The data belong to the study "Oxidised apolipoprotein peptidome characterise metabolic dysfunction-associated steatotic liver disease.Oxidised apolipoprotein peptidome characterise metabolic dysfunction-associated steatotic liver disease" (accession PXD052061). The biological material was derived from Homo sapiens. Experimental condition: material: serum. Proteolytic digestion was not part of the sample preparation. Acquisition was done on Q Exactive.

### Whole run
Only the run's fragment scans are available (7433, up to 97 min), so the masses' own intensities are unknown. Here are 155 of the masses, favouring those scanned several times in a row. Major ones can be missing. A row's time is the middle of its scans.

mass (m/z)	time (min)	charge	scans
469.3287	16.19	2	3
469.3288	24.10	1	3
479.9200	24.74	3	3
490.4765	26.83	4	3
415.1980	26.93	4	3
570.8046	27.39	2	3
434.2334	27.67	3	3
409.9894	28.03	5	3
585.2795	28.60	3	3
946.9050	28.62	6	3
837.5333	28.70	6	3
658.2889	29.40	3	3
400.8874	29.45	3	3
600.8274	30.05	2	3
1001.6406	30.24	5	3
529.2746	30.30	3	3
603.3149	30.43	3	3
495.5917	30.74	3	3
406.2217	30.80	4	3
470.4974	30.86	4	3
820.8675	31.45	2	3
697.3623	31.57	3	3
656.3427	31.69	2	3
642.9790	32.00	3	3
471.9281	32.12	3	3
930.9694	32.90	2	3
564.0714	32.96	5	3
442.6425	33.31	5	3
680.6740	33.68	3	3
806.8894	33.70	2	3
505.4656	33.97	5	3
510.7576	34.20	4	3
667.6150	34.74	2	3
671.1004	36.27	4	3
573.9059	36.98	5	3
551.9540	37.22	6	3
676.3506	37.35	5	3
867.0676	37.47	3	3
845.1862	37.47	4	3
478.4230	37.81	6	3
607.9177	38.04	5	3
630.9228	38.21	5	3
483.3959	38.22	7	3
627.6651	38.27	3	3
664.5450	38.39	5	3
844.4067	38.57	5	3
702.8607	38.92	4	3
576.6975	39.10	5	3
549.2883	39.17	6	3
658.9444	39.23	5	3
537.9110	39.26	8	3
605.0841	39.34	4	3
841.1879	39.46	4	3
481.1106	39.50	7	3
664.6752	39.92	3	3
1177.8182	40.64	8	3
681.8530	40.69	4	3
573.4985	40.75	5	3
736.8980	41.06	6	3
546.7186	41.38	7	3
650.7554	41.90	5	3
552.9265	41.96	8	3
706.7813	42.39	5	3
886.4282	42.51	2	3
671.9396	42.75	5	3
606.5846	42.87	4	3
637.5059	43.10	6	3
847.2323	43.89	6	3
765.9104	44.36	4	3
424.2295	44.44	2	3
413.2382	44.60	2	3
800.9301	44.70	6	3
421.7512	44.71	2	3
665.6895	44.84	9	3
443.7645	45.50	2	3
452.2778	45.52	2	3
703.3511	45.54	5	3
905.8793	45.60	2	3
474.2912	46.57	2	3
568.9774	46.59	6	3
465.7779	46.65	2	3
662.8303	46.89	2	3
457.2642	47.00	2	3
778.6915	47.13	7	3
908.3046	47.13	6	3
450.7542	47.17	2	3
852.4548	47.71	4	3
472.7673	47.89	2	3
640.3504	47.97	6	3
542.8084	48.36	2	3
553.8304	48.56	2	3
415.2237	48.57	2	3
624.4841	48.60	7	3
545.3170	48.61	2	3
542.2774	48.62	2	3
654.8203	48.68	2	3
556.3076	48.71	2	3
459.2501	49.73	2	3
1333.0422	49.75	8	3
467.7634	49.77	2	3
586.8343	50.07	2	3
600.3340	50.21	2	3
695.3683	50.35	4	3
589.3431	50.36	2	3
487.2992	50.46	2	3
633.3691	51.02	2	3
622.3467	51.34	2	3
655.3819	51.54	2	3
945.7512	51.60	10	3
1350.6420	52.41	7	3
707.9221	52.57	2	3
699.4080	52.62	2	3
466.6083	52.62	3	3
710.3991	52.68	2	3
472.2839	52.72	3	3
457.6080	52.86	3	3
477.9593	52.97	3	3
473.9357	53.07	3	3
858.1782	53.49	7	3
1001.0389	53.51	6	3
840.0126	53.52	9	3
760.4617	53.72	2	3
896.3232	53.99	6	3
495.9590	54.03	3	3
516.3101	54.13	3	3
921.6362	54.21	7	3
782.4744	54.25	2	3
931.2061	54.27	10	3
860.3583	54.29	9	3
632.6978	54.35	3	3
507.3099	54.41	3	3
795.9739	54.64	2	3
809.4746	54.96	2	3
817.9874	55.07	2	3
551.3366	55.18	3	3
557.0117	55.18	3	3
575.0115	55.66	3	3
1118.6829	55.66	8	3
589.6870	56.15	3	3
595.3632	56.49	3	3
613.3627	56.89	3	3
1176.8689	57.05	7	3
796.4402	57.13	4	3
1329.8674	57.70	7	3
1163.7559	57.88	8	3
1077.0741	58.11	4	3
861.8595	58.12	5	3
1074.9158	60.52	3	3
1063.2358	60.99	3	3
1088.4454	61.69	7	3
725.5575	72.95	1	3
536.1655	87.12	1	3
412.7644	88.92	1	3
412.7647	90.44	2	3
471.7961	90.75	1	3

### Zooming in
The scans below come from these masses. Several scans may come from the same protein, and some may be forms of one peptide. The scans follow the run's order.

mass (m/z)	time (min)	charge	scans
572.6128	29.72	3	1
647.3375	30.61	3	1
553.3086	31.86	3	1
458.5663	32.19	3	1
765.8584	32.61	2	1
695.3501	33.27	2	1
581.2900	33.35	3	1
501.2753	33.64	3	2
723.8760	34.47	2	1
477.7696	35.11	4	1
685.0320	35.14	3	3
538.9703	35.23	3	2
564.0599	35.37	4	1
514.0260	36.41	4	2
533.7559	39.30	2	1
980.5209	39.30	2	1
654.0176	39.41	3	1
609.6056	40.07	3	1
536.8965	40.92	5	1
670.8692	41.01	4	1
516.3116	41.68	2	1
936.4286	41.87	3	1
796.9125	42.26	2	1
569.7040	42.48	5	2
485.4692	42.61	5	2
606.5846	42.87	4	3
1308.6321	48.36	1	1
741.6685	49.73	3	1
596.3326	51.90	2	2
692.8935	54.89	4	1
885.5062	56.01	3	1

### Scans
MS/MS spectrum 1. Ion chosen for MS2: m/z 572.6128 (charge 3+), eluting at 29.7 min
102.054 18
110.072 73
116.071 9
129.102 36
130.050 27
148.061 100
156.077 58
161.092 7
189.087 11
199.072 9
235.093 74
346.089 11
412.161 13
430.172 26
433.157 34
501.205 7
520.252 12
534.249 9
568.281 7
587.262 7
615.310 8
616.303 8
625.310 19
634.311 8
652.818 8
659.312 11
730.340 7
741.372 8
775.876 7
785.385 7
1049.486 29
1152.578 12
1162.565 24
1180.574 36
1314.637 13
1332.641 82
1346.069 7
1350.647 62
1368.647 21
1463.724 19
Labelled peaks:
* 148.061 = y1
* 235.093 = y2
* 430.172 = b3
* 501.205 = b4
* 534.249 = b9^2
* 1180.574 = b10
* 634.311 = b11^2
* 1368.647 = b12
* 741.372 = b13^2
* 130.050 = y1-H2O
* 785.385 = y14-NH3^2
* 412.161 = b3-H2O
* 1049.486 = b9-H2O
* 1162.565 = b10-H2O
* 625.310 = b11-H2O^2
* 1350.647 = b12-H2O
* 1463.724 = b13-H2O
* 775.876 = b14-H2O^2
* 102.054 = a1
* 1152.578 = a10
* 161.092 = ST-CO internal
* 189.087 = ST internal
* 110.072 = H immonium
Interpretation: EYHAKATEHLSTLSE, probability 99%
Protein: Apolipoprotein A-I (APOA1, P02647)

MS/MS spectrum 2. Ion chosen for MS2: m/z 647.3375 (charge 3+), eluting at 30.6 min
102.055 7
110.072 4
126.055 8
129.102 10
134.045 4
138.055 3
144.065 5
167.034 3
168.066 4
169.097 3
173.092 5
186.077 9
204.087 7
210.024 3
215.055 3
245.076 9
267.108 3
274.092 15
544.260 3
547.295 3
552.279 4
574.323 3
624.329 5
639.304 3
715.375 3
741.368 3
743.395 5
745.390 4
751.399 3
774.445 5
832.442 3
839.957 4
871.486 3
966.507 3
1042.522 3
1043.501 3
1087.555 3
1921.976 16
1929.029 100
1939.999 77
Labelled peaks:
* 134.045 = y1
* 544.260 = y5
* 743.395 = y7
* 871.486 = y8
* 1087.555 = y10
* 751.399 = y14^2
* 173.092 = b2
* 552.279 = b5
* 639.304 = b6
* 245.076 = y2-H2O
* 1939.999 = parent
* 102.055 = E immonium
* 110.072 = H immonium
Interpretation: ATEHLSTLSEKAKPALED, probability 90%
Protein: Apolipoprotein A-I (APOA1, P02647)

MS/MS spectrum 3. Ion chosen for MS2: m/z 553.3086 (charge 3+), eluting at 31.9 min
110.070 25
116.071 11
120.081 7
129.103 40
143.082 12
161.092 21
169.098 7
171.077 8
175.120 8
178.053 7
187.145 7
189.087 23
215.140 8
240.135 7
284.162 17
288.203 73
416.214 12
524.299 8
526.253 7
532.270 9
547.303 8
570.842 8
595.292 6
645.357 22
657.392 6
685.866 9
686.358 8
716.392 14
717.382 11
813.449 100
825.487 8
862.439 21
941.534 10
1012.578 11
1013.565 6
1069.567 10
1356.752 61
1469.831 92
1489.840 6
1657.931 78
Labelled peaks:
* 175.120 = y1
* 288.203 = y2
* 532.270 = y4
* 645.357 = y5
* 716.392 = y6
* 813.449 = y7
* 941.534 = y8
* 1012.578 = y9
* 570.842 = y10^2
* 1356.752 = y12
* 1469.831 = y13
* 524.299 = y14^3
* 189.087 = b2
* 717.382 = b7
* 1013.565 = b10
* 685.866 = b13^2
* 171.077 = b2-H2O
* 284.162 = b3-H2O
* 161.092 = a2
* 547.303 = parent-H2O^3
* 169.098 = PA internal
* 187.145 = TL-CO internal
* 215.140 = TL internal
* 416.214 = SEKA internal
* 526.253 = PALED internal
Interpretation: STLSEKAKPALEDLR, probability 99%
Protein: Apolipoprotein A-I (APOA1, P02647)

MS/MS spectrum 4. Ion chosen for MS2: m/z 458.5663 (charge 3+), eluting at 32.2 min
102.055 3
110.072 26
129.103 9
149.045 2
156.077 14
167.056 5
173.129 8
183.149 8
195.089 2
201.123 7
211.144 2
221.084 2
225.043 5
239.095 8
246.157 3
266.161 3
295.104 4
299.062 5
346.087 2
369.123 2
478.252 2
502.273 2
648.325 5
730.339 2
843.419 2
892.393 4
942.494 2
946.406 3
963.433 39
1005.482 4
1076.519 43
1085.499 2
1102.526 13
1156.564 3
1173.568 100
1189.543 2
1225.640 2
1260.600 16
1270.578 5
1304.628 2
Labelled peaks:
* 246.157 = y2
* 648.325 = y5
* 963.433 = y8
* 1076.519 = y9
* 1173.568 = y10
* 1260.600 = y11
* 201.123 = b2
* 946.406 = y8-NH3
* 173.129 = a2
* 183.149 = PL-CO internal
* 211.144 = PL internal
* 102.055 = E immonium
Interpretation: LSPLGEEMRDRA, probability 99%
Protein: Apolipoprotein A-I (APOA1, P02647)

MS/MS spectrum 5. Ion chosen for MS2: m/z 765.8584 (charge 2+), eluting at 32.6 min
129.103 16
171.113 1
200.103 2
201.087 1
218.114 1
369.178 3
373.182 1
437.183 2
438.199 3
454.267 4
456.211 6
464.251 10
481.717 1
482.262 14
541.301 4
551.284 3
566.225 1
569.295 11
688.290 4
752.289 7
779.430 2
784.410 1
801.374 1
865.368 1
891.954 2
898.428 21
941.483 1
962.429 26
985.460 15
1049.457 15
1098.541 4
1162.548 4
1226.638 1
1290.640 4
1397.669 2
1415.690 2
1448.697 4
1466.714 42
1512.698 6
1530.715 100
Labelled peaks:
* 437.183 = y3
* 566.225 = y4
* 752.289 = y6
* 865.368 = y7
* 962.429 = y8
* 481.717 = y8^2
* 1049.457 = y9
* 1162.548 = y10
* 1290.640 = y11
* 369.178 = b3
* 482.262 = b4
* 569.295 = b5
* 779.430 = b7
* 1397.669 = b12
* 373.182 = y3-CH4SO
* 688.290 = y6-CH4SO
* 801.374 = y7-CH4SO
* 898.428 = y8-CH4SO
* 985.460 = y9-CH4SO
* 1098.541 = y10-CH4SO
* 1226.638 = y11-CH4SO
* 464.251 = b4-H2O
* 551.284 = b5-H2O
* 454.267 = a4
* 541.301 = a5
* 1530.715 = parent
Interpretation: [-17.0265]-QEKLSPLGEEM[+15.9949]RD, probability 99%
Protein: Apolipoprotein A-I (APOA1, P02647)

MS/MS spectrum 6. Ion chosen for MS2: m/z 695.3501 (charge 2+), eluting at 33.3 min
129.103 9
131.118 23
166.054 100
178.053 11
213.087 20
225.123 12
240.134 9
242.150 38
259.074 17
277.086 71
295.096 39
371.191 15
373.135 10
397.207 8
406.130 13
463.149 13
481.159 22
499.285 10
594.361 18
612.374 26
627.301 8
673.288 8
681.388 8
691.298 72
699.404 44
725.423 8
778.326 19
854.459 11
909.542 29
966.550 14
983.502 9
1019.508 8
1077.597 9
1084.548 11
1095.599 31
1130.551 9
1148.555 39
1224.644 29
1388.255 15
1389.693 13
Labelled peaks:
* 166.054 = y1
* 295.096 = y2
* 481.159 = y4
* 691.298 = y6
* 778.326 = y7
* 1019.508 = y9
* 1148.555 = y10
* 242.150 = b2
* 371.191 = b3
* 499.285 = b4
* 612.374 = b5
* 699.404 = b6
* 909.542 = b8
* 966.550 = b9
* 1095.599 = b10
* 1224.644 = b11
* 277.086 = y2-H2O
* 406.130 = y3-H2O
* 463.149 = y4-H2O
* 627.301 = y6-CH4SO
* 673.288 = y6-H2O
* 1084.548 = y10-CH4SO
* 1130.551 = y10-H2O
* 225.123 = b2-NH3
* 594.361 = b5-H2O
* 681.388 = b6-H2O
* 1077.597 = b10-H2O
* 1389.693 = parent
* 397.207 = PLGE internal
Interpretation: LQEKLSPLGEEM[+15.9949], probability 99%
Protein: Apolipoprotein A-I (APOA1, P02647)

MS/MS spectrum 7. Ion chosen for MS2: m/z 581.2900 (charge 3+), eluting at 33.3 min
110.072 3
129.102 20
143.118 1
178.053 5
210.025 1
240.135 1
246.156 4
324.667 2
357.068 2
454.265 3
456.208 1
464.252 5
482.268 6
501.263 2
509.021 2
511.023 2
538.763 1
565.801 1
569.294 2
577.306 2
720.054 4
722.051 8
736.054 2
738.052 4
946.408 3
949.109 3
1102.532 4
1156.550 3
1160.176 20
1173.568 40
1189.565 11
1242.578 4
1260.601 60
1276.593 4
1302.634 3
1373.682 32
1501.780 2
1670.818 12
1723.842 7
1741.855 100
Against scan 5, the neutral mass is about 211.15 Da heavier. The peaks in common include scan 5's b5. Moved by the same mass: scan 5's y8 to 1173.568 (y10 here), y9 to 1260.601 (y11 here), y10 to 1373.682 (y12 here), y11 to 1501.780 (y13 here).
Labelled peaks:
* 246.156 = y2
* 324.667 = y5^2
* 538.763 = y9^2
* 1173.568 = y10
* 1260.601 = y11
* 1373.682 = y12
* 1501.780 = y13
* 501.263 = y13^3
* 569.294 = b5
* 946.408 = y8-NH3
* 1156.550 = y10-NH3
* 464.252 = b4-H2O
* 1741.855 = parent
Interpretation: [-17.0265]-QEKLSPLGEEMRDRA, probability 99%
Protein: Apolipoprotein A-I (APOA1, P02647)

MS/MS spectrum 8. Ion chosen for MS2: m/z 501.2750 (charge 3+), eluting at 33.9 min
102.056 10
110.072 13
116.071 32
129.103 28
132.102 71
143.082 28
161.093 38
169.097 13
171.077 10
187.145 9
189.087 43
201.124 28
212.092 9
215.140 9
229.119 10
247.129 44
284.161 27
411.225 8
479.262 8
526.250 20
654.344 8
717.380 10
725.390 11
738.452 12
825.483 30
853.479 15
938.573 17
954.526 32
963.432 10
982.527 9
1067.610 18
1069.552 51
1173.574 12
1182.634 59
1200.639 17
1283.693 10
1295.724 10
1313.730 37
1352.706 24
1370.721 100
Against scan 3, the neutral mass is about 156.10 Da lighter. The peaks in common include that scan's b2 and b7. Moved by the same mass: that scan's y2 to 132.102 (y1 here), y12 to 1200.639 (y11 here), y13 to 1313.730 (y12 here).
Labelled peaks:
* 132.102 = y1
* 247.129 = y2
* 1200.639 = y11
* 1313.730 = y12
* 189.087 = b2
* 717.380 = b7
* 1370.721 = b13
* 229.119 = y2-H2O
* 1182.634 = y11-H2O
* 1295.724 = y12-H2O
* 171.077 = b2-H2O
* 284.161 = b3-H2O
* 1352.706 = b13-H2O
* 161.093 = a2
* 169.097 = PA internal
* 187.145 = TL-CO internal
* 201.124 = LS internal
* 215.140 = TL internal
* 411.225 = PALE internal
* 526.250 = PALED internal
* 102.056 = E immonium
Interpretation: STLSEKAKPALEDL, probability 90%
Protein: Apolipoprotein A-I (APOA1, P02647)

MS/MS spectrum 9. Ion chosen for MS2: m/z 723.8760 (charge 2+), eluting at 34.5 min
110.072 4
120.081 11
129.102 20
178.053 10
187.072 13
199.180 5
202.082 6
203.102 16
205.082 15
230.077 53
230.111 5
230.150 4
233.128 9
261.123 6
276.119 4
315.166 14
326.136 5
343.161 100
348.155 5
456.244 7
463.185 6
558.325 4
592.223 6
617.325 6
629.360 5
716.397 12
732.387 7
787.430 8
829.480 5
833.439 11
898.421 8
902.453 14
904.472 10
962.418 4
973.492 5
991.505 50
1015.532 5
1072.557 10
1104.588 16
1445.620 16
Labelled peaks:
* 205.082 = y2
* 276.119 = y3
* 732.387 = y7
* 833.439 = y8
* 904.472 = y9
* 991.505 = y10
* 1104.588 = y11
* 230.077 = b2
* 343.161 = b3
* 456.244 = b4
* 1072.557 = b10
* 187.072 = y2-H2O
* 973.492 = y10-H2O
* 326.136 = b3-NH3
* 202.082 = a2
* 315.166 = a3
* 230.111 = TQ internal
* 230.150 = TK internal
Interpretation: NDLISATKTQVADA, probability 99%
Protein: Inter-alpha-trypsin inhibitor heavy chain H2 (ITIH2, P19823)

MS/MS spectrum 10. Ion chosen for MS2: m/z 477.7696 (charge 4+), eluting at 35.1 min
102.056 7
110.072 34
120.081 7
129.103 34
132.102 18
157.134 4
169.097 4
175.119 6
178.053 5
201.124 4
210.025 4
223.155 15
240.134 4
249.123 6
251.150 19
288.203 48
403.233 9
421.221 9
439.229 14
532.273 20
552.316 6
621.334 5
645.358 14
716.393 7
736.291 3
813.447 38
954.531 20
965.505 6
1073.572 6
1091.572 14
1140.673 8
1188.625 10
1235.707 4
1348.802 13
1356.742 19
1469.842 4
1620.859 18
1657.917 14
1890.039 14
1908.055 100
Against scan 3, the neutral mass is about 250.15 Da heavier. The peaks in common include that scan's y1, y2, y4, y5, y6, y7, y12 and y13. Moved by the same mass: scan 3's b2 to 439.229 (b4 here).
Labelled peaks:
* 175.119 = y1
* 288.203 = y2
* 403.233 = y3
* 532.273 = y4
* 645.358 = y5
* 716.393 = y6
* 813.447 = y7
* 1140.673 = y10
* 1356.742 = y12
* 1469.842 = y13
* 1657.917 = y15
* 251.150 = b2
* 439.229 = b4
* 552.316 = b5
* 1620.859 = b15
* 421.221 = b4-H2O
* 621.334 = b6-H2O
* 223.155 = a2
* 954.531 = parent^2
* 1908.055 = parent
* 169.097 = PA internal
* 201.124 = LS internal
* 102.056 = E immonium
* 110.072 = H immonium
Interpretation: HLSTLSEKAKPALEDLR, probability 99%
Protein: Apolipoprotein A-I (APOA1, P02647)

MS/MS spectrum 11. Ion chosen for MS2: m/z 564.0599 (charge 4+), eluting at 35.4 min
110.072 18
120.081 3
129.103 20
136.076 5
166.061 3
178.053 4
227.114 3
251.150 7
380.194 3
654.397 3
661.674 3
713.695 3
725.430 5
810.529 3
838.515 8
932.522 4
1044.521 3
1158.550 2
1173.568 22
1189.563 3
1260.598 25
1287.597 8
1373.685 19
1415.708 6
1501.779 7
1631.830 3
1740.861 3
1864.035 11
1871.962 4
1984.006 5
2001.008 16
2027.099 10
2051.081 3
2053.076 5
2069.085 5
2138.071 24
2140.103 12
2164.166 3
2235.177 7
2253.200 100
Labelled peaks:
* 227.114 = y2
* 1044.521 = y10
* 1158.550 = y11
* 1287.597 = y12
* 1415.708 = y13
* 2069.085 = y19
* 2140.103 = y20
* 654.397 = b6
* 725.430 = b7
* 838.515 = b8
* 1864.035 = b18
* 932.522 = b18^2
* 2027.099 = b19
* 2164.166 = b20
* 2051.081 = y19-H2O
* 2253.200 = parent
* 110.072 = H immonium
* 136.076 = Y immonium
Interpretation: LAARLEALKENGGARLAEYHA, probability 99%
Protein: Apolipoprotein A-I (APOA1, P02647)

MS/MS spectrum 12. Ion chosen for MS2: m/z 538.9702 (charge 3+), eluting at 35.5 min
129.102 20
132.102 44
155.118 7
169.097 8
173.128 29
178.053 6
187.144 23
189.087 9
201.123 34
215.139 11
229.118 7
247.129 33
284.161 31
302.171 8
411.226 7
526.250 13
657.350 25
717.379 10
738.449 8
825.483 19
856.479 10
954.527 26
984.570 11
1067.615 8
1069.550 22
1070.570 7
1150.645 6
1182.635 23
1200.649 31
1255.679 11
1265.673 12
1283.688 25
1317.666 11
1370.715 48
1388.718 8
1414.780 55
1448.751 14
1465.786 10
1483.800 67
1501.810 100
Compared with scan 8, this peptide measures about 113.09 Da heavier. The peaks in common include scan 8's y1, y2 and y11. Shifted by that mass: that scan's b2 to 302.171 (b3 here), b13 to 1483.800 (b14 here).
Labelled peaks:
* 132.102 = y1
* 247.129 = y2
* 657.350 = y6
* 856.479 = y8
* 984.570 = y9
* 1200.649 = y11
* 1414.780 = y13
* 1501.810 = y14
* 201.123 = b2
* 302.171 = b3
* 1483.800 = b14
* 229.118 = y2-H2O
* 1182.635 = y11-H2O
* 284.161 = b3-H2O
* 1465.786 = b14-H2O
* 173.128 = a2
* 169.097 = PA internal
* 187.144 = TL-CO internal
* 189.087 = ST internal
* 215.139 = TL internal
* 411.226 = PALE internal
* 526.250 = PALED internal
Interpretation: LSTLSEKAKPALEDL, probability 99%
Protein: Apolipoprotein A-I (APOA1, P02647)

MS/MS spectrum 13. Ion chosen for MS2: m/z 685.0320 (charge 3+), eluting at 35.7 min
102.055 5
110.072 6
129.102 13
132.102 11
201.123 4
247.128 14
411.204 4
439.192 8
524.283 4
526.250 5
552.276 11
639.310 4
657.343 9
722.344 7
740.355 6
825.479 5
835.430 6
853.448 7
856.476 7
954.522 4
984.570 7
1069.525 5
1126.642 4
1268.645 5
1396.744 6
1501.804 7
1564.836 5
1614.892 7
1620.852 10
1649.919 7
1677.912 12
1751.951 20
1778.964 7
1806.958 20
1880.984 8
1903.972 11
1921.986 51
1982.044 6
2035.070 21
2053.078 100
Relative to scan 2, the neutral mass is about 113.08 Da heavier. Shared peaks include scan 2's b5 and b6. Shifted by that mass: that scan's y1 to 247.128 (y2 here), y5 to 657.343 (y6 here), y7 to 856.476 (y8 here), y8 to 984.570 (y9 here).
Labelled peaks:
* 132.102 = y1
* 247.128 = y2
* 657.343 = y6
* 856.476 = y8
* 984.570 = y9
* 1501.804 = y14
* 1614.892 = y15
* 1751.951 = y16
* 1880.984 = y17
* 1982.044 = y18
* 439.192 = b4
* 552.276 = b5
* 639.310 = b6
* 740.355 = b7
* 853.448 = b8
* 1069.525 = b10
* 1268.645 = b12
* 1396.744 = b13
* 1564.836 = b15
* 1677.912 = b16
* 1806.958 = b17
* 1921.986 = b18
* 722.344 = b7-H2O
* 835.430 = b8-H2O
* 526.250 = b10-H2O^2
* 1903.972 = b18-H2O
* 524.283 = a5
* 1649.919 = a16
* 1778.964 = a17
* 2053.078 = parent
* 201.123 = LS internal
* 102.055 = E immonium
* 110.072 = H immonium
Interpretation: ATEHLSTLSEKAKPALEDL, probability 99%
Protein: Apolipoprotein A-I (APOA1, P02647)

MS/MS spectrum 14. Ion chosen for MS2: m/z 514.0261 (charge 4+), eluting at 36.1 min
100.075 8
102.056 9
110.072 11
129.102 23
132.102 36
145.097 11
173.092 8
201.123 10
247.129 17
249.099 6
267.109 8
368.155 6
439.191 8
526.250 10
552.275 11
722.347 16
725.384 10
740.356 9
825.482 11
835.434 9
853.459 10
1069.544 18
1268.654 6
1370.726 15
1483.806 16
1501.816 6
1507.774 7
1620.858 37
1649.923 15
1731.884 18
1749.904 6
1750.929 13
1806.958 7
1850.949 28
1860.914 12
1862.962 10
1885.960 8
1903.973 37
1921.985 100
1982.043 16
Same neutral mass as scan 13, at another charge and at about the same time. Recurring here: that scan's b7, b12, b17, b18, y1, y2, y14 and y18.
Labelled peaks:
* 132.102 = y1
* 247.129 = y2
* 1501.816 = y14
* 1982.043 = y18
* 173.092 = b2
* 439.191 = b4
* 552.275 = b5
* 740.356 = b7
* 1268.654 = b12
* 1806.958 = b17
* 1921.985 = b18
* 1483.806 = y14-H2O
* 722.347 = b7-H2O
* 835.434 = b8-H2O
* 526.250 = b10-H2O^2
* 1903.973 = b18-H2O
* 145.097 = a2
* 201.123 = LS internal
* 249.099 = EH-H2O internal
* 267.109 = EH internal
* 368.155 = TEH internal
* 102.056 = E immonium
* 110.072 = H immonium
Interpretation: ATEHLSTLSEKAKPALEDL, probability 90%
Protein: Apolipoprotein A-I (APOA1, P02647)

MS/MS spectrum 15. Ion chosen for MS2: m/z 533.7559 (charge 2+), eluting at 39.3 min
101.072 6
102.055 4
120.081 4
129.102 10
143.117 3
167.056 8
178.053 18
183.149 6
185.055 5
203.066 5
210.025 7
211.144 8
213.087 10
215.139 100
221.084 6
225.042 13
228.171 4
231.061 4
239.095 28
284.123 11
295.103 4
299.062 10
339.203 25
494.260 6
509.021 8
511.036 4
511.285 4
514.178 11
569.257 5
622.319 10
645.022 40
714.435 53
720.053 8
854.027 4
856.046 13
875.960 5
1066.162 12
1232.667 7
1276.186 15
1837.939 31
Labelled peaks:
* 215.139 = y2
* 231.061 = b2
* 514.178 = b5
* 203.066 = a2
* 284.123 = PDA internal
* 339.203 = PLQ internal
* 494.260 = PDAPL internal
* 622.319 = PDAPLQ internal
* 101.072 = Q immonium
Interpretation: DDPDAPLQPV, probability 60%; else something unlisted, probability 40%
Protein: Complement C4-A (C4A, P0C0L4) (or a close relative), if the peptide is right

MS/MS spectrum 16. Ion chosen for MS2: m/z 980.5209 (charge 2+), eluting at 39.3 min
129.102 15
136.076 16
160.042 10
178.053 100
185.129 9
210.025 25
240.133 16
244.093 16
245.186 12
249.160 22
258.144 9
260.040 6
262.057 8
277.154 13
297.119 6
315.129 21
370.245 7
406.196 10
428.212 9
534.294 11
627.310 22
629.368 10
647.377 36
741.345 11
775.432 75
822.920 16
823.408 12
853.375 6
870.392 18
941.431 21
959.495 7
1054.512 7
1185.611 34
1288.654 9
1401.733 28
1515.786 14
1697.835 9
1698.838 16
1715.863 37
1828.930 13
Labelled peaks:
* 245.186 = y2
* 1185.611 = y12
* 277.154 = b2
* 406.196 = b3
* 534.294 = b4
* 647.377 = b5
* 775.432 = b6
* 1288.654 = b12
* 1401.733 = b13
* 1515.786 = b14
* 822.920 = b15^2
* 1715.863 = b16
* 1828.930 = b17
* 629.368 = b5-H2O
* 1697.835 = b16-H2O
* 1698.838 = b16-NH3
* 249.160 = a2
* 185.129 = AL internal
* 240.133 = EK-H2O internal
* 244.093 = NE internal
* 258.144 = EK internal
* 297.119 = NEA-H2O internal
* 315.129 = NEA internal
* 370.245 = KIQ internal
* 428.212 = INEA internal
* 136.076 = Y immonium
Interpretation: YIEKIQPSGGTNINEALL, probability 99%
Protein: Inter-alpha-trypsin inhibitor heavy chain H2 (ITIH2, P19823)

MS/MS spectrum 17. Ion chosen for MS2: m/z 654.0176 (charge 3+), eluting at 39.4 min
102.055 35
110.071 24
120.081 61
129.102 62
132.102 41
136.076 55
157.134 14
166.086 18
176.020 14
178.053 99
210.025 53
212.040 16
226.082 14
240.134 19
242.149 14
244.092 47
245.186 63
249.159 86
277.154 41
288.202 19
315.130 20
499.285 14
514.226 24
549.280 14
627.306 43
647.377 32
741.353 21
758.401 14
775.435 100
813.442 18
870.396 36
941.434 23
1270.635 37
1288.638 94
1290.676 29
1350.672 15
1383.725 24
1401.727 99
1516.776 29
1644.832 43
Same neutral mass as scan 16, at another charge and at about the same time. The peaks in common include that scan's b2, b5, b6, b13 and y2.
Labelled peaks:
* 132.102 = y1
* 245.186 = y2
* 277.154 = b2
* 647.377 = b5
* 775.435 = b6
* 1401.727 = b13
* 1644.832 = b15
* 1270.635 = b12-H2O
* 1383.725 = b13-H2O
* 249.159 = a2
* 226.082 = NE-H2O internal
* 242.149 = IQ internal
* 244.092 = NE internal
* 315.130 = NEA internal
* 499.285 = EKIQ internal
* 514.226 = PSGGTN internal
* 102.055 = E immonium
* 136.076 = Y immonium
Interpretation: YIEKIQPSGGTNINEALL, probability 99%
Protein: Inter-alpha-trypsin inhibitor heavy chain H2 (ITIH2, P19823)

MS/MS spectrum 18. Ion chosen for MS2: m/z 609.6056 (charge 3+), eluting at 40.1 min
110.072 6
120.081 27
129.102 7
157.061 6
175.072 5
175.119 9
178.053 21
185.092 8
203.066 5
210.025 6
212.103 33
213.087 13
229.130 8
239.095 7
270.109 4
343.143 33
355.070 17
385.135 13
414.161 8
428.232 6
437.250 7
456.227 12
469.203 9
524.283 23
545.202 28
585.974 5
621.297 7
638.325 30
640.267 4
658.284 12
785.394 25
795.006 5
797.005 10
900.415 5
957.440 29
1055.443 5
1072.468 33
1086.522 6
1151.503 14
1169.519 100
Labelled peaks:
* 175.119 = y1
* 437.250 = y3
* 524.283 = y4
* 638.325 = y5
* 785.394 = y6
* 900.415 = y7
* 957.440 = y8
* 1072.468 = y9
* 1169.519 = y10
* 203.066 = b2
* 414.161 = b4
* 545.202 = b5
* 658.284 = b6
* 621.297 = y5-NH3
* 1055.443 = y9-NH3
* 1151.503 = y10-H2O
* 175.072 = a2
* 185.092 = DP-CO internal
* 212.103 = PN internal
* 213.087 = DP internal
* 270.109 = PDG internal
* 343.143 = PNM internal
* 385.135 = PDGD internal
* 456.227 = PNMI internal
* 120.081 = F immonium
Interpretation: SDPNMIPDGDFNSYVR, probability 99%
Protein: Complement C4-A (C4A, P0C0L4) (or a close relative)

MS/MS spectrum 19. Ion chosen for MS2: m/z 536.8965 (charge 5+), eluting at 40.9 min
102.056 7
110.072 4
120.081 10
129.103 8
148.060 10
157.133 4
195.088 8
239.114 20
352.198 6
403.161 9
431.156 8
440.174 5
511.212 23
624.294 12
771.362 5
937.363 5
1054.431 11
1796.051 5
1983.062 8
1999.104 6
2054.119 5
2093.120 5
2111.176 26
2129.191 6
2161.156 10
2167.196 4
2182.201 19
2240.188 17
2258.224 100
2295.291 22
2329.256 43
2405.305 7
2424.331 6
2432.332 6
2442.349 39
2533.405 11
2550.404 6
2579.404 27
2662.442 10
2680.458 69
Labelled peaks:
* 148.060 = y1
* 1796.051 = y15
* 2161.156 = y18
* 2258.224 = y19
* 2329.256 = y20
* 2442.349 = y21
* 2579.404 = y22
* 239.114 = b2
* 352.198 = b3
* 2405.305 = b21
* 2533.405 = b22
* 2424.331 = y21-H2O
* 2680.458 = parent
* 102.056 = E immonium
* 110.072 = H immonium
Interpretation: THLAPYSDELRQRLAARLEALKE, probability 90%
Protein: Apolipoprotein A-I (APOA1, P02647)

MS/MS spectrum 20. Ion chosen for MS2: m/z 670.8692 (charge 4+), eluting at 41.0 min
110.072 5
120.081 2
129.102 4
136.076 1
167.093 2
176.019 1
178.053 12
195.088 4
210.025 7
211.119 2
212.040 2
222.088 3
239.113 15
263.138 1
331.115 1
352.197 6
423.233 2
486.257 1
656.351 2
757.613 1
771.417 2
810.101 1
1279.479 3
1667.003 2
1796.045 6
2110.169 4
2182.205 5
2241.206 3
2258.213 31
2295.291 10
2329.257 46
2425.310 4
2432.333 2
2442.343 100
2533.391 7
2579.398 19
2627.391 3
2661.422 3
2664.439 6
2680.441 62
The same neutral mass as scan 19, in a different charge state and at about the same time. Recurring here: that scan's b2, b3, b22, y15, y19, y20, y21 and y22.
Labelled peaks:
* 1667.003 = y14
* 1796.045 = y15
* 2258.213 = y19
* 2329.257 = y20
* 2442.343 = y21
* 2579.398 = y22
* 239.113 = b2
* 352.197 = b3
* 423.233 = b4
* 2533.391 = b22
* 2241.206 = y19-NH3
* 2425.310 = y21-NH3
* 211.119 = a2
* 2680.441 = parent
* 110.072 = H immonium
* 136.076 = Y immonium
Interpretation: THLAPYSDELRQRLAARLEALKE, probability 90%
Protein: Apolipoprotein A-I (APOA1, P02647)

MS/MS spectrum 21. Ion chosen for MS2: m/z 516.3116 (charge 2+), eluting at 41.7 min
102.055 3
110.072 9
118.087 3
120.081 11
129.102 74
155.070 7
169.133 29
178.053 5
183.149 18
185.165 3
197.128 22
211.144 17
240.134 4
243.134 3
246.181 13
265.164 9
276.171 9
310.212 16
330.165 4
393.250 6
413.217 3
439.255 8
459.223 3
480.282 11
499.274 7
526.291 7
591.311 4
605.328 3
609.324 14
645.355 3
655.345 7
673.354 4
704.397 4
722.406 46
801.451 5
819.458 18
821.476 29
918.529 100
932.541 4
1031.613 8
Labelled peaks:
* 118.087 = y1
* 246.181 = y2
* 393.250 = y3
* 480.282 = y4
* 609.324 = y5
* 722.406 = y6
* 821.476 = y7
* 918.529 = y8
* 211.144 = b2
* 310.212 = b3
* 591.311 = y5-H2O
* 704.397 = y6-H2O
* 183.149 = a2
* 1031.613 = parent
* 169.133 = PV-CO internal
* 197.128 = PV internal
* 243.134 = LE internal
* 276.171 = FK internal
* 330.165 = LES internal
* 439.255 = PVLE internal
* 673.354 = PVLESF internal
* 102.055 = E immonium
* 120.081 = F immonium
Interpretation: LPVLESFKV, probability 99%
Protein: Apolipoprotein A-I (APOA1, P02647)

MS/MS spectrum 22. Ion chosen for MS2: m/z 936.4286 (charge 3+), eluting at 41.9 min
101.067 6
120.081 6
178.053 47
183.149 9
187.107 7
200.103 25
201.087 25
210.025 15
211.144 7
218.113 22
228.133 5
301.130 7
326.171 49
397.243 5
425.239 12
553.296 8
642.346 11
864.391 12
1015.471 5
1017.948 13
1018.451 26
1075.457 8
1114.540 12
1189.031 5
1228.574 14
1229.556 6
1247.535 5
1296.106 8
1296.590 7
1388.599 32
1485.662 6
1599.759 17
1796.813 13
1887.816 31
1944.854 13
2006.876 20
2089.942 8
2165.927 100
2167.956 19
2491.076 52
Labelled peaks:
* 218.113 = y2
* 642.346 = y6
* 301.130 = b2
* 1015.471 = b8
* 1114.540 = b9
* 1228.574 = b10
* 1388.599 = b11
* 1485.662 = b12
* 864.391 = b14^2
* 1887.816 = b15
* 1017.948 = b16^2
* 2165.927 = b17
* 2491.076 = b20
* 200.103 = y2-H2O
* 201.087 = y2-NH3
* 183.149 = PI-CO internal
* 211.144 = PI internal
* 228.133 = VQ internal
* 326.171 = PLD internal
* 425.239 = PLDV internal
* 553.296 = PLDVQ internal
* 120.081 = F immonium
* 1018.451 = b16^2 iso1
Interpretation: YHQRTNTNVNC[+57.0215]PIEC[+57.0215]FMPLDVQA, probability 99%
Protein: Fibronectin (FN1, P02751)

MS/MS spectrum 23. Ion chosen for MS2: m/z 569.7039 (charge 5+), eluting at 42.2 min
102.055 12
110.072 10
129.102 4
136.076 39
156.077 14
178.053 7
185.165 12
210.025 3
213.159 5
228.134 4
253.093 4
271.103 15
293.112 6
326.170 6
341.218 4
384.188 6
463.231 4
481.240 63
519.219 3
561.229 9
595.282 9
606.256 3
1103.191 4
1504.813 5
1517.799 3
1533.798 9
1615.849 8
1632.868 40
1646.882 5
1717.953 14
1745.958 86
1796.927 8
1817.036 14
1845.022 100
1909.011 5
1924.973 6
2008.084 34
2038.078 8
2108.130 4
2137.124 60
Labelled peaks:
* 156.077 = y1
* 271.103 = y2
* 384.188 = y3
* 481.240 = y4
* 595.282 = y5
* 213.159 = b2
* 341.218 = b3
* 1632.868 = b14
* 1745.958 = b15
* 1845.022 = b16
* 2008.084 = b17
* 2137.124 = b18
* 253.093 = y2-H2O
* 463.231 = y4-H2O
* 1615.849 = b14-NH3
* 185.165 = a2
* 1717.953 = a15
* 1817.036 = a16
* 228.134 = LN internal
* 293.112 = YE internal
* 326.170 = PLD internal
* 102.055 = E immonium
* 110.072 = H immonium
* 136.076 = Y immonium
Interpretation: VLQIEKEGAIHREELVYELNPLDH, probability 99%
Protein: Complement C4-A (C4A, P0C0L4) (or a close relative)

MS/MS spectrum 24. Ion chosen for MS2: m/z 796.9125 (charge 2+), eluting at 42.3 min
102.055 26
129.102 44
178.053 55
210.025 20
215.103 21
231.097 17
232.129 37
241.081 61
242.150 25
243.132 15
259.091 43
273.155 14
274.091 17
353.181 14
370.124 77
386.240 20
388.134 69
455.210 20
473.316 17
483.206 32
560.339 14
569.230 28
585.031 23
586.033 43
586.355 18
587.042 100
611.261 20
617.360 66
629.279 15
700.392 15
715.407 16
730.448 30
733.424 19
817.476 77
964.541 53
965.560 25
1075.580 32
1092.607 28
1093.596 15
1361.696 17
Labelled peaks:
* 232.129 = y2
* 560.339 = y5
* 617.360 = y6
* 730.448 = y7
* 817.476 = y8
* 964.541 = y9
* 1092.607 = y10
* 259.091 = b2
* 388.134 = b3
* 629.279 = b5
* 1361.696 = b12
* 215.103 = y2-NH3
* 1075.580 = y10-NH3
* 241.081 = b2-H2O
* 370.124 = b3-H2O
* 483.206 = b4-H2O
* 611.261 = b5-H2O
* 102.055 = a1
* 231.097 = a2
* 242.150 = LQ internal
* 243.132 = EL internal
* 273.155 = GSK internal
* 386.240 = LGSK internal
Interpretation: EEELQFSLGSKINV, probability 99%
Protein: Complement C4-A (C4A, P0C0L4) (or a close relative)

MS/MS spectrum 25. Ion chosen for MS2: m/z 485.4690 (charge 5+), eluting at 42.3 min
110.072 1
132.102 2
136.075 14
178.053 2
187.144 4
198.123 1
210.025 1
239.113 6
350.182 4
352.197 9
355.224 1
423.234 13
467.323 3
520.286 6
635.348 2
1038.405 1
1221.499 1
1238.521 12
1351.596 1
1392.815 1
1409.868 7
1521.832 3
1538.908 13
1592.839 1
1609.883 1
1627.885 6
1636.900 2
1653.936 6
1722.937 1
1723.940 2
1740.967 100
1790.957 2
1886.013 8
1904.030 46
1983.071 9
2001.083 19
Compared with scan 19, the neutral mass is about 257.14 Da lighter. The peaks in common include that scan's b2 and b3. Shifted by that mass: scan 19's y15 to 1538.908 (y13 here), y18 to 1904.030 (y16 here), y19 to 2001.083 (y17 here).
Labelled peaks:
* 132.102 = y1
* 1409.868 = y12
* 1538.908 = y13
* 1653.936 = y14
* 1740.967 = y15
* 1904.030 = y16
* 635.348 = y16^3
* 2001.083 = y17
* 239.113 = b2
* 352.197 = b3
* 423.234 = b4
* 520.286 = b5
* 1636.900 = y14-NH3
* 1723.940 = y15-NH3
* 1886.013 = y16-H2O
* 1983.071 = y17-H2O
* 110.072 = H immonium
* 136.075 = Y immonium
Interpretation: THLAPYSDELRQRLAARLEAL, probability 90%
Protein: Apolipoprotein A-I (APOA1, P02647)

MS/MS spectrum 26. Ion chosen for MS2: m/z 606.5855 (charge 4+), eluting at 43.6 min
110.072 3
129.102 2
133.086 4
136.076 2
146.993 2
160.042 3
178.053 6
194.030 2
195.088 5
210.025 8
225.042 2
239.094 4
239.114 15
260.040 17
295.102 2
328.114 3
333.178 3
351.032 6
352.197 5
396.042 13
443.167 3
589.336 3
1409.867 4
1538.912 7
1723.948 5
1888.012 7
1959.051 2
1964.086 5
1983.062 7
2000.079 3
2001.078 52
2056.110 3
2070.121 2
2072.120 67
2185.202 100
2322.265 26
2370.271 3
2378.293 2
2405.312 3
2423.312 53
The same neutral mass as scan 25, at another charge. Recurring here: scan 25's b2, b3, y12, y13 and y17.
Labelled peaks:
* 1409.867 = y12
* 1538.912 = y13
* 2001.078 = y17
* 2072.120 = y18
* 2185.202 = y19
* 2322.265 = y20
* 239.114 = b2
* 352.197 = b3
* 1723.948 = y15-NH3
* 1983.062 = y17-H2O
* 2423.312 = parent
* 110.072 = H immonium
* 136.076 = Y immonium
Interpretation: THLAPYSDELRQRLAARLEAL, probability 90%
Protein: Apolipoprotein A-I (APOA1, P02647)

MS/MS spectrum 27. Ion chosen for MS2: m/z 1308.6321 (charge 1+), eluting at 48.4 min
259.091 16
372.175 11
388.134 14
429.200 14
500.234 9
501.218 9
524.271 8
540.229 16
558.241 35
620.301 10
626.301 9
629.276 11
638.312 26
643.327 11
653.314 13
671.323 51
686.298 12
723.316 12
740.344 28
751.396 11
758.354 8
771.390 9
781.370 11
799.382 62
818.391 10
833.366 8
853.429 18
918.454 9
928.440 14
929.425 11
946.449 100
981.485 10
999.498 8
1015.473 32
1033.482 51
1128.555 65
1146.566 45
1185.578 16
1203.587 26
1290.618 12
Labelled peaks:
* 638.312 = y6
* 751.396 = y7
* 429.200 = b4
* 558.241 = b5
* 671.323 = b6
* 799.382 = b7
* 946.449 = b8
* 1033.482 = b9
* 1146.566 = b10
* 1203.587 = b11
* 620.301 = y6-H2O
* 653.314 = b6-H2O
* 781.370 = b7-H2O
* 928.440 = b8-H2O
* 929.425 = b8-NH3
* 1015.473 = b9-H2O
* 1128.555 = b10-H2O
* 1185.578 = b11-H2O
* 643.327 = a6
* 771.390 = a7
* 918.454 = a8
* 1290.618 = parent-H2O
* 259.091 = EE internal
* 372.175 = LEE internal
* 388.134 = EEE internal
* 500.234 = EELQ internal
* 501.218 = LEEE internal
Interpretation: GLEEELQFSLGS, probability 99%
Protein: Complement C4-A (C4A, P0C0L4) (or a close relative)

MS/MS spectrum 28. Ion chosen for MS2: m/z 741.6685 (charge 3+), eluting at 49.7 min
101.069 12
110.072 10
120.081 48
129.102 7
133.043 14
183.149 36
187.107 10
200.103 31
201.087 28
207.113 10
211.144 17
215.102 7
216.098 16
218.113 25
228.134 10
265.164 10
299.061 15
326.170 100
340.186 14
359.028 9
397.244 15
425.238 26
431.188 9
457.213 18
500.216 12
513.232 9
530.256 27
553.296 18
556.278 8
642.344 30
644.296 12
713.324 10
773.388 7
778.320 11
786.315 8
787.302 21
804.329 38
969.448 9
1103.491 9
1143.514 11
Against scan 22, the neutral mass is about 584.28 Da lighter. The peaks in common include scan 22's y2 and y6. Moved by the same mass: scan 22's b8 to 431.188 (b4 here), b9 to 530.256 (b5 here), b10 to 644.296 (b6 here), b11 to 804.329 (b7 here).
Labelled peaks:
* 218.113 = y2
* 642.344 = y6
* 773.388 = y7
* 216.098 = b2
* 431.188 = b4
* 530.256 = b5
* 644.296 = b6
* 804.329 = b7
* 1143.514 = b10
* 200.103 = y2-H2O
* 201.087 = y2-NH3
* 513.232 = b5-NH3
* 786.315 = b7-H2O
* 787.302 = b7-NH3
* 326.170 = PLD internal
* 340.186 = PIE internal
* 425.238 = PLDV internal
* 457.213 = MPLD internal
* 500.216 = C[+57.0215]PIE internal
* 553.296 = PLDVQ internal
* 778.320 = PIEC[+57.0215]FM internal
* 120.081 = F immonium
* 133.043 = C(cam) immonium
Interpretation: TNTNVNC[+57.0215]PIEC[+57.0215]FMPLDVQA, probability 99%
Protein: Fibronectin (FN1, P02751)

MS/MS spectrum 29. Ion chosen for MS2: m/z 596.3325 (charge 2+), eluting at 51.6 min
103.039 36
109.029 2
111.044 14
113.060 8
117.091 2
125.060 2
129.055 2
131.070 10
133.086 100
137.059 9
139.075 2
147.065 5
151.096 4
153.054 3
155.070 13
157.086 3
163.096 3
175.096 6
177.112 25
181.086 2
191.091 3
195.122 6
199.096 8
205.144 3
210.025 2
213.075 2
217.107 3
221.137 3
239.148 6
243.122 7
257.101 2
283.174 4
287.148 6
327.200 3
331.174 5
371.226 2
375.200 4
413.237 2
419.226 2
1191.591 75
Labelled peaks: no assignments
Interpretation: unassigned

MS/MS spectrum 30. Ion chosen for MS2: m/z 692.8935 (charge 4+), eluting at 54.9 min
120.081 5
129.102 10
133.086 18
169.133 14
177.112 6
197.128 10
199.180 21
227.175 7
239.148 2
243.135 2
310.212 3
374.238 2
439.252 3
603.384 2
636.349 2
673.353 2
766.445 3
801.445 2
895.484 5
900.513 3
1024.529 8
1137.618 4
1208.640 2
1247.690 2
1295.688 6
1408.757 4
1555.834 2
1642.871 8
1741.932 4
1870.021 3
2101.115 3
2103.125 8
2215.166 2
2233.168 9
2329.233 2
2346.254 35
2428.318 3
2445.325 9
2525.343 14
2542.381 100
Labelled peaks:
* 374.238 = y3
* 603.384 = y5
* 766.445 = y6
* 895.484 = y7
* 1024.529 = y8
* 1137.618 = y9
* 1208.640 = y10
* 1295.688 = y11
* 1408.757 = y12
* 1555.834 = y13
* 1642.871 = y14
* 1741.932 = y15
* 1870.021 = y16
* 2233.168 = y19
* 2346.254 = y20
* 2445.325 = y21
* 2542.381 = y22
* 636.349 = y22^4
* 227.175 = b2
* 2215.166 = y19-H2O
* 2329.233 = y20-NH3
* 2428.318 = y21-NH3
* 2525.343 = y22-NH3
* 199.180 = a2
* 169.133 = PV-CO internal
* 197.128 = PV internal
* 243.135 = LE internal
* 310.212 = LPV internal
* 439.252 = PVLE internal
* 673.353 = PVLESF internal
* 120.081 = F immonium
Interpretation: LLPVLESFKVSFLSALEEYTKKLN, probability 99%
Protein: Apolipoprotein A-I (APOA1, P02647)

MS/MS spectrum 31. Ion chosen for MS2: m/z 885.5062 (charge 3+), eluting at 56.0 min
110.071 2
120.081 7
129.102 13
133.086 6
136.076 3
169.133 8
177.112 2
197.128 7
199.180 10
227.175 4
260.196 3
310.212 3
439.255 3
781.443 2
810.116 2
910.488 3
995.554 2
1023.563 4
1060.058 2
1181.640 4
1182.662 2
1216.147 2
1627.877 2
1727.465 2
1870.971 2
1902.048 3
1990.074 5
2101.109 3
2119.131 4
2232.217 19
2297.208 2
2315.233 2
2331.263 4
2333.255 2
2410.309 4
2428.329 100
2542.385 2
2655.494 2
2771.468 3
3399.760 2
Against scan 30, the neutral mass is about 114.05 Da lighter. Recurring here: scan 30's b2. Moved by the same mass: scan 30's y3 to 260.196 (y2 here), y7 to 781.443 (y6 here), y8 to 910.488 (y7 here), y9 to 1023.563 (y8 here), y11 to 1181.640 (y10 here).
Labelled peaks:
* 260.196 = y2
* 781.443 = y6
* 910.488 = y7
* 1023.563 = y8
* 1181.640 = y10
* 1627.877 = y14
* 1990.074 = y17
* 995.554 = y17^2
* 2119.131 = y18
* 1060.058 = y18^2
* 2232.217 = y19
* 2331.263 = y20
* 2428.329 = y21
* 810.116 = y21^3
* 227.175 = b2
* 2101.109 = y18-H2O
* 2410.309 = y21-H2O
* 199.180 = a2
* 169.133 = PV-CO internal
* 197.128 = PV internal
* 310.212 = LPV internal
* 439.255 = PVLE internal
* 120.081 = F immonium
* 136.076 = Y immonium
Interpretation: LLPVLESFKVSFLSALEEYTKKL, probability 99%
Protein: Apolipoprotein A-I (APOA1, P02647)

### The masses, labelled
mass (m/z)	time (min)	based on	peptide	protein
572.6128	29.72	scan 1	EYHAKATEHLSTLSE	APOA1
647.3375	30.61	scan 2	ATEHLSTLSEKAKPALED	APOA1
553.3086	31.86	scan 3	STLSEKAKPALEDLR	APOA1
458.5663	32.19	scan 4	LSPLGEEMRDRA	APOA1
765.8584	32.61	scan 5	[-17.0265]-QEKLSPLGEEM[+15.9949]RD	APOA1
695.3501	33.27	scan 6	LQEKLSPLGEEM[+15.9949]	APOA1
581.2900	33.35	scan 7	[-17.0265]-QEKLSPLGEEMRDRA	APOA1
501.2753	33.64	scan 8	STLSEKAKPALEDL	APOA1
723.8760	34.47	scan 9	NDLISATKTQVADA	ITIH2
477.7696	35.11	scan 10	HLSTLSEKAKPALEDLR	APOA1
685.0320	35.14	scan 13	ATEHLSTLSEKAKPALEDL	APOA1
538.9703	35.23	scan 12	LSTLSEKAKPALEDL	APOA1
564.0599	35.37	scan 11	LAARLEALKENGGARLAEYHA	APOA1
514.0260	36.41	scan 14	ATEHLSTLSEKAKPALEDL	APOA1
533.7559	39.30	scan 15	DDPDAPLQPV (uncertain)	C4A (or a close relative), if the peptide is right
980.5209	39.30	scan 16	YIEKIQPSGGTNINEALL	ITIH2
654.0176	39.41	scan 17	YIEKIQPSGGTNINEALL	ITIH2
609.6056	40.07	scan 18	SDPNMIPDGDFNSYVR	C4A (or a close relative)
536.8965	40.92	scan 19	THLAPYSDELRQRLAARLEALKE	APOA1
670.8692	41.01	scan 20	THLAPYSDELRQRLAARLEALKE	APOA1
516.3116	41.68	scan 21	LPVLESFKV	APOA1
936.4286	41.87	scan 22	YHQRTNTNVNC[+57.0215]PIEC[+57.0215]FMPLDVQA	FN1
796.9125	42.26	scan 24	EEELQFSLGSKINV	C4A (or a close relative)
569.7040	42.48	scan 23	VLQIEKEGAIHREELVYELNPLDH	C4A (or a close relative)
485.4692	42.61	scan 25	THLAPYSDELRQRLAARLEAL	APOA1
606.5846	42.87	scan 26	THLAPYSDELRQRLAARLEAL	APOA1
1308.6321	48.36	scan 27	GLEEELQFSLGS	C4A (or a close relative)
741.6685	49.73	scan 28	TNTNVNC[+57.0215]PIEC[+57.0215]FMPLDVQA	FN1
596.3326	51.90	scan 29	likely a PEG-type polymer or detergent, in a series with steps of C2H4O	-
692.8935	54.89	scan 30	LLPVLESFKVSFLSALEEYTKKLN	APOA1
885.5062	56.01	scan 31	LLPVLESFKVSFLSALEEYTKKL	APOA1

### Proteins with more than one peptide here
- Scans 1, 2, 3, 4, 5, 6, 7, 8, 10, 11, 12, 13, 14, 19, 20, 21, 25, 26, 30 and 31: 17 peptides of Apolipoprotein A-I (APOA1, P02647). These scans cover residues 161-176, 185-239 and 242-265 of its 267 residues.
- Scans 9, 16 and 17: 2 peptides of Inter-alpha-trypsin inhibitor heavy chain H2 (ITIH2, P19823). These scans cover residues 360-373 and 376-393 of its 946 residues.
- Scans 18, 23, 24 and 27: 4 peptides of Complement C4-A (C4A, P0C0L4). These scans cover residues 930-953, 964-979 and 1353-1368 of its 1744 residues. Each could also come from a close relative. Scan 15 may belong here too.
- Scans 22 and 28: 2 peptides of Fibronectin (FN1, P02751). These scans cover residues 2448-2470 of its 2477 residues.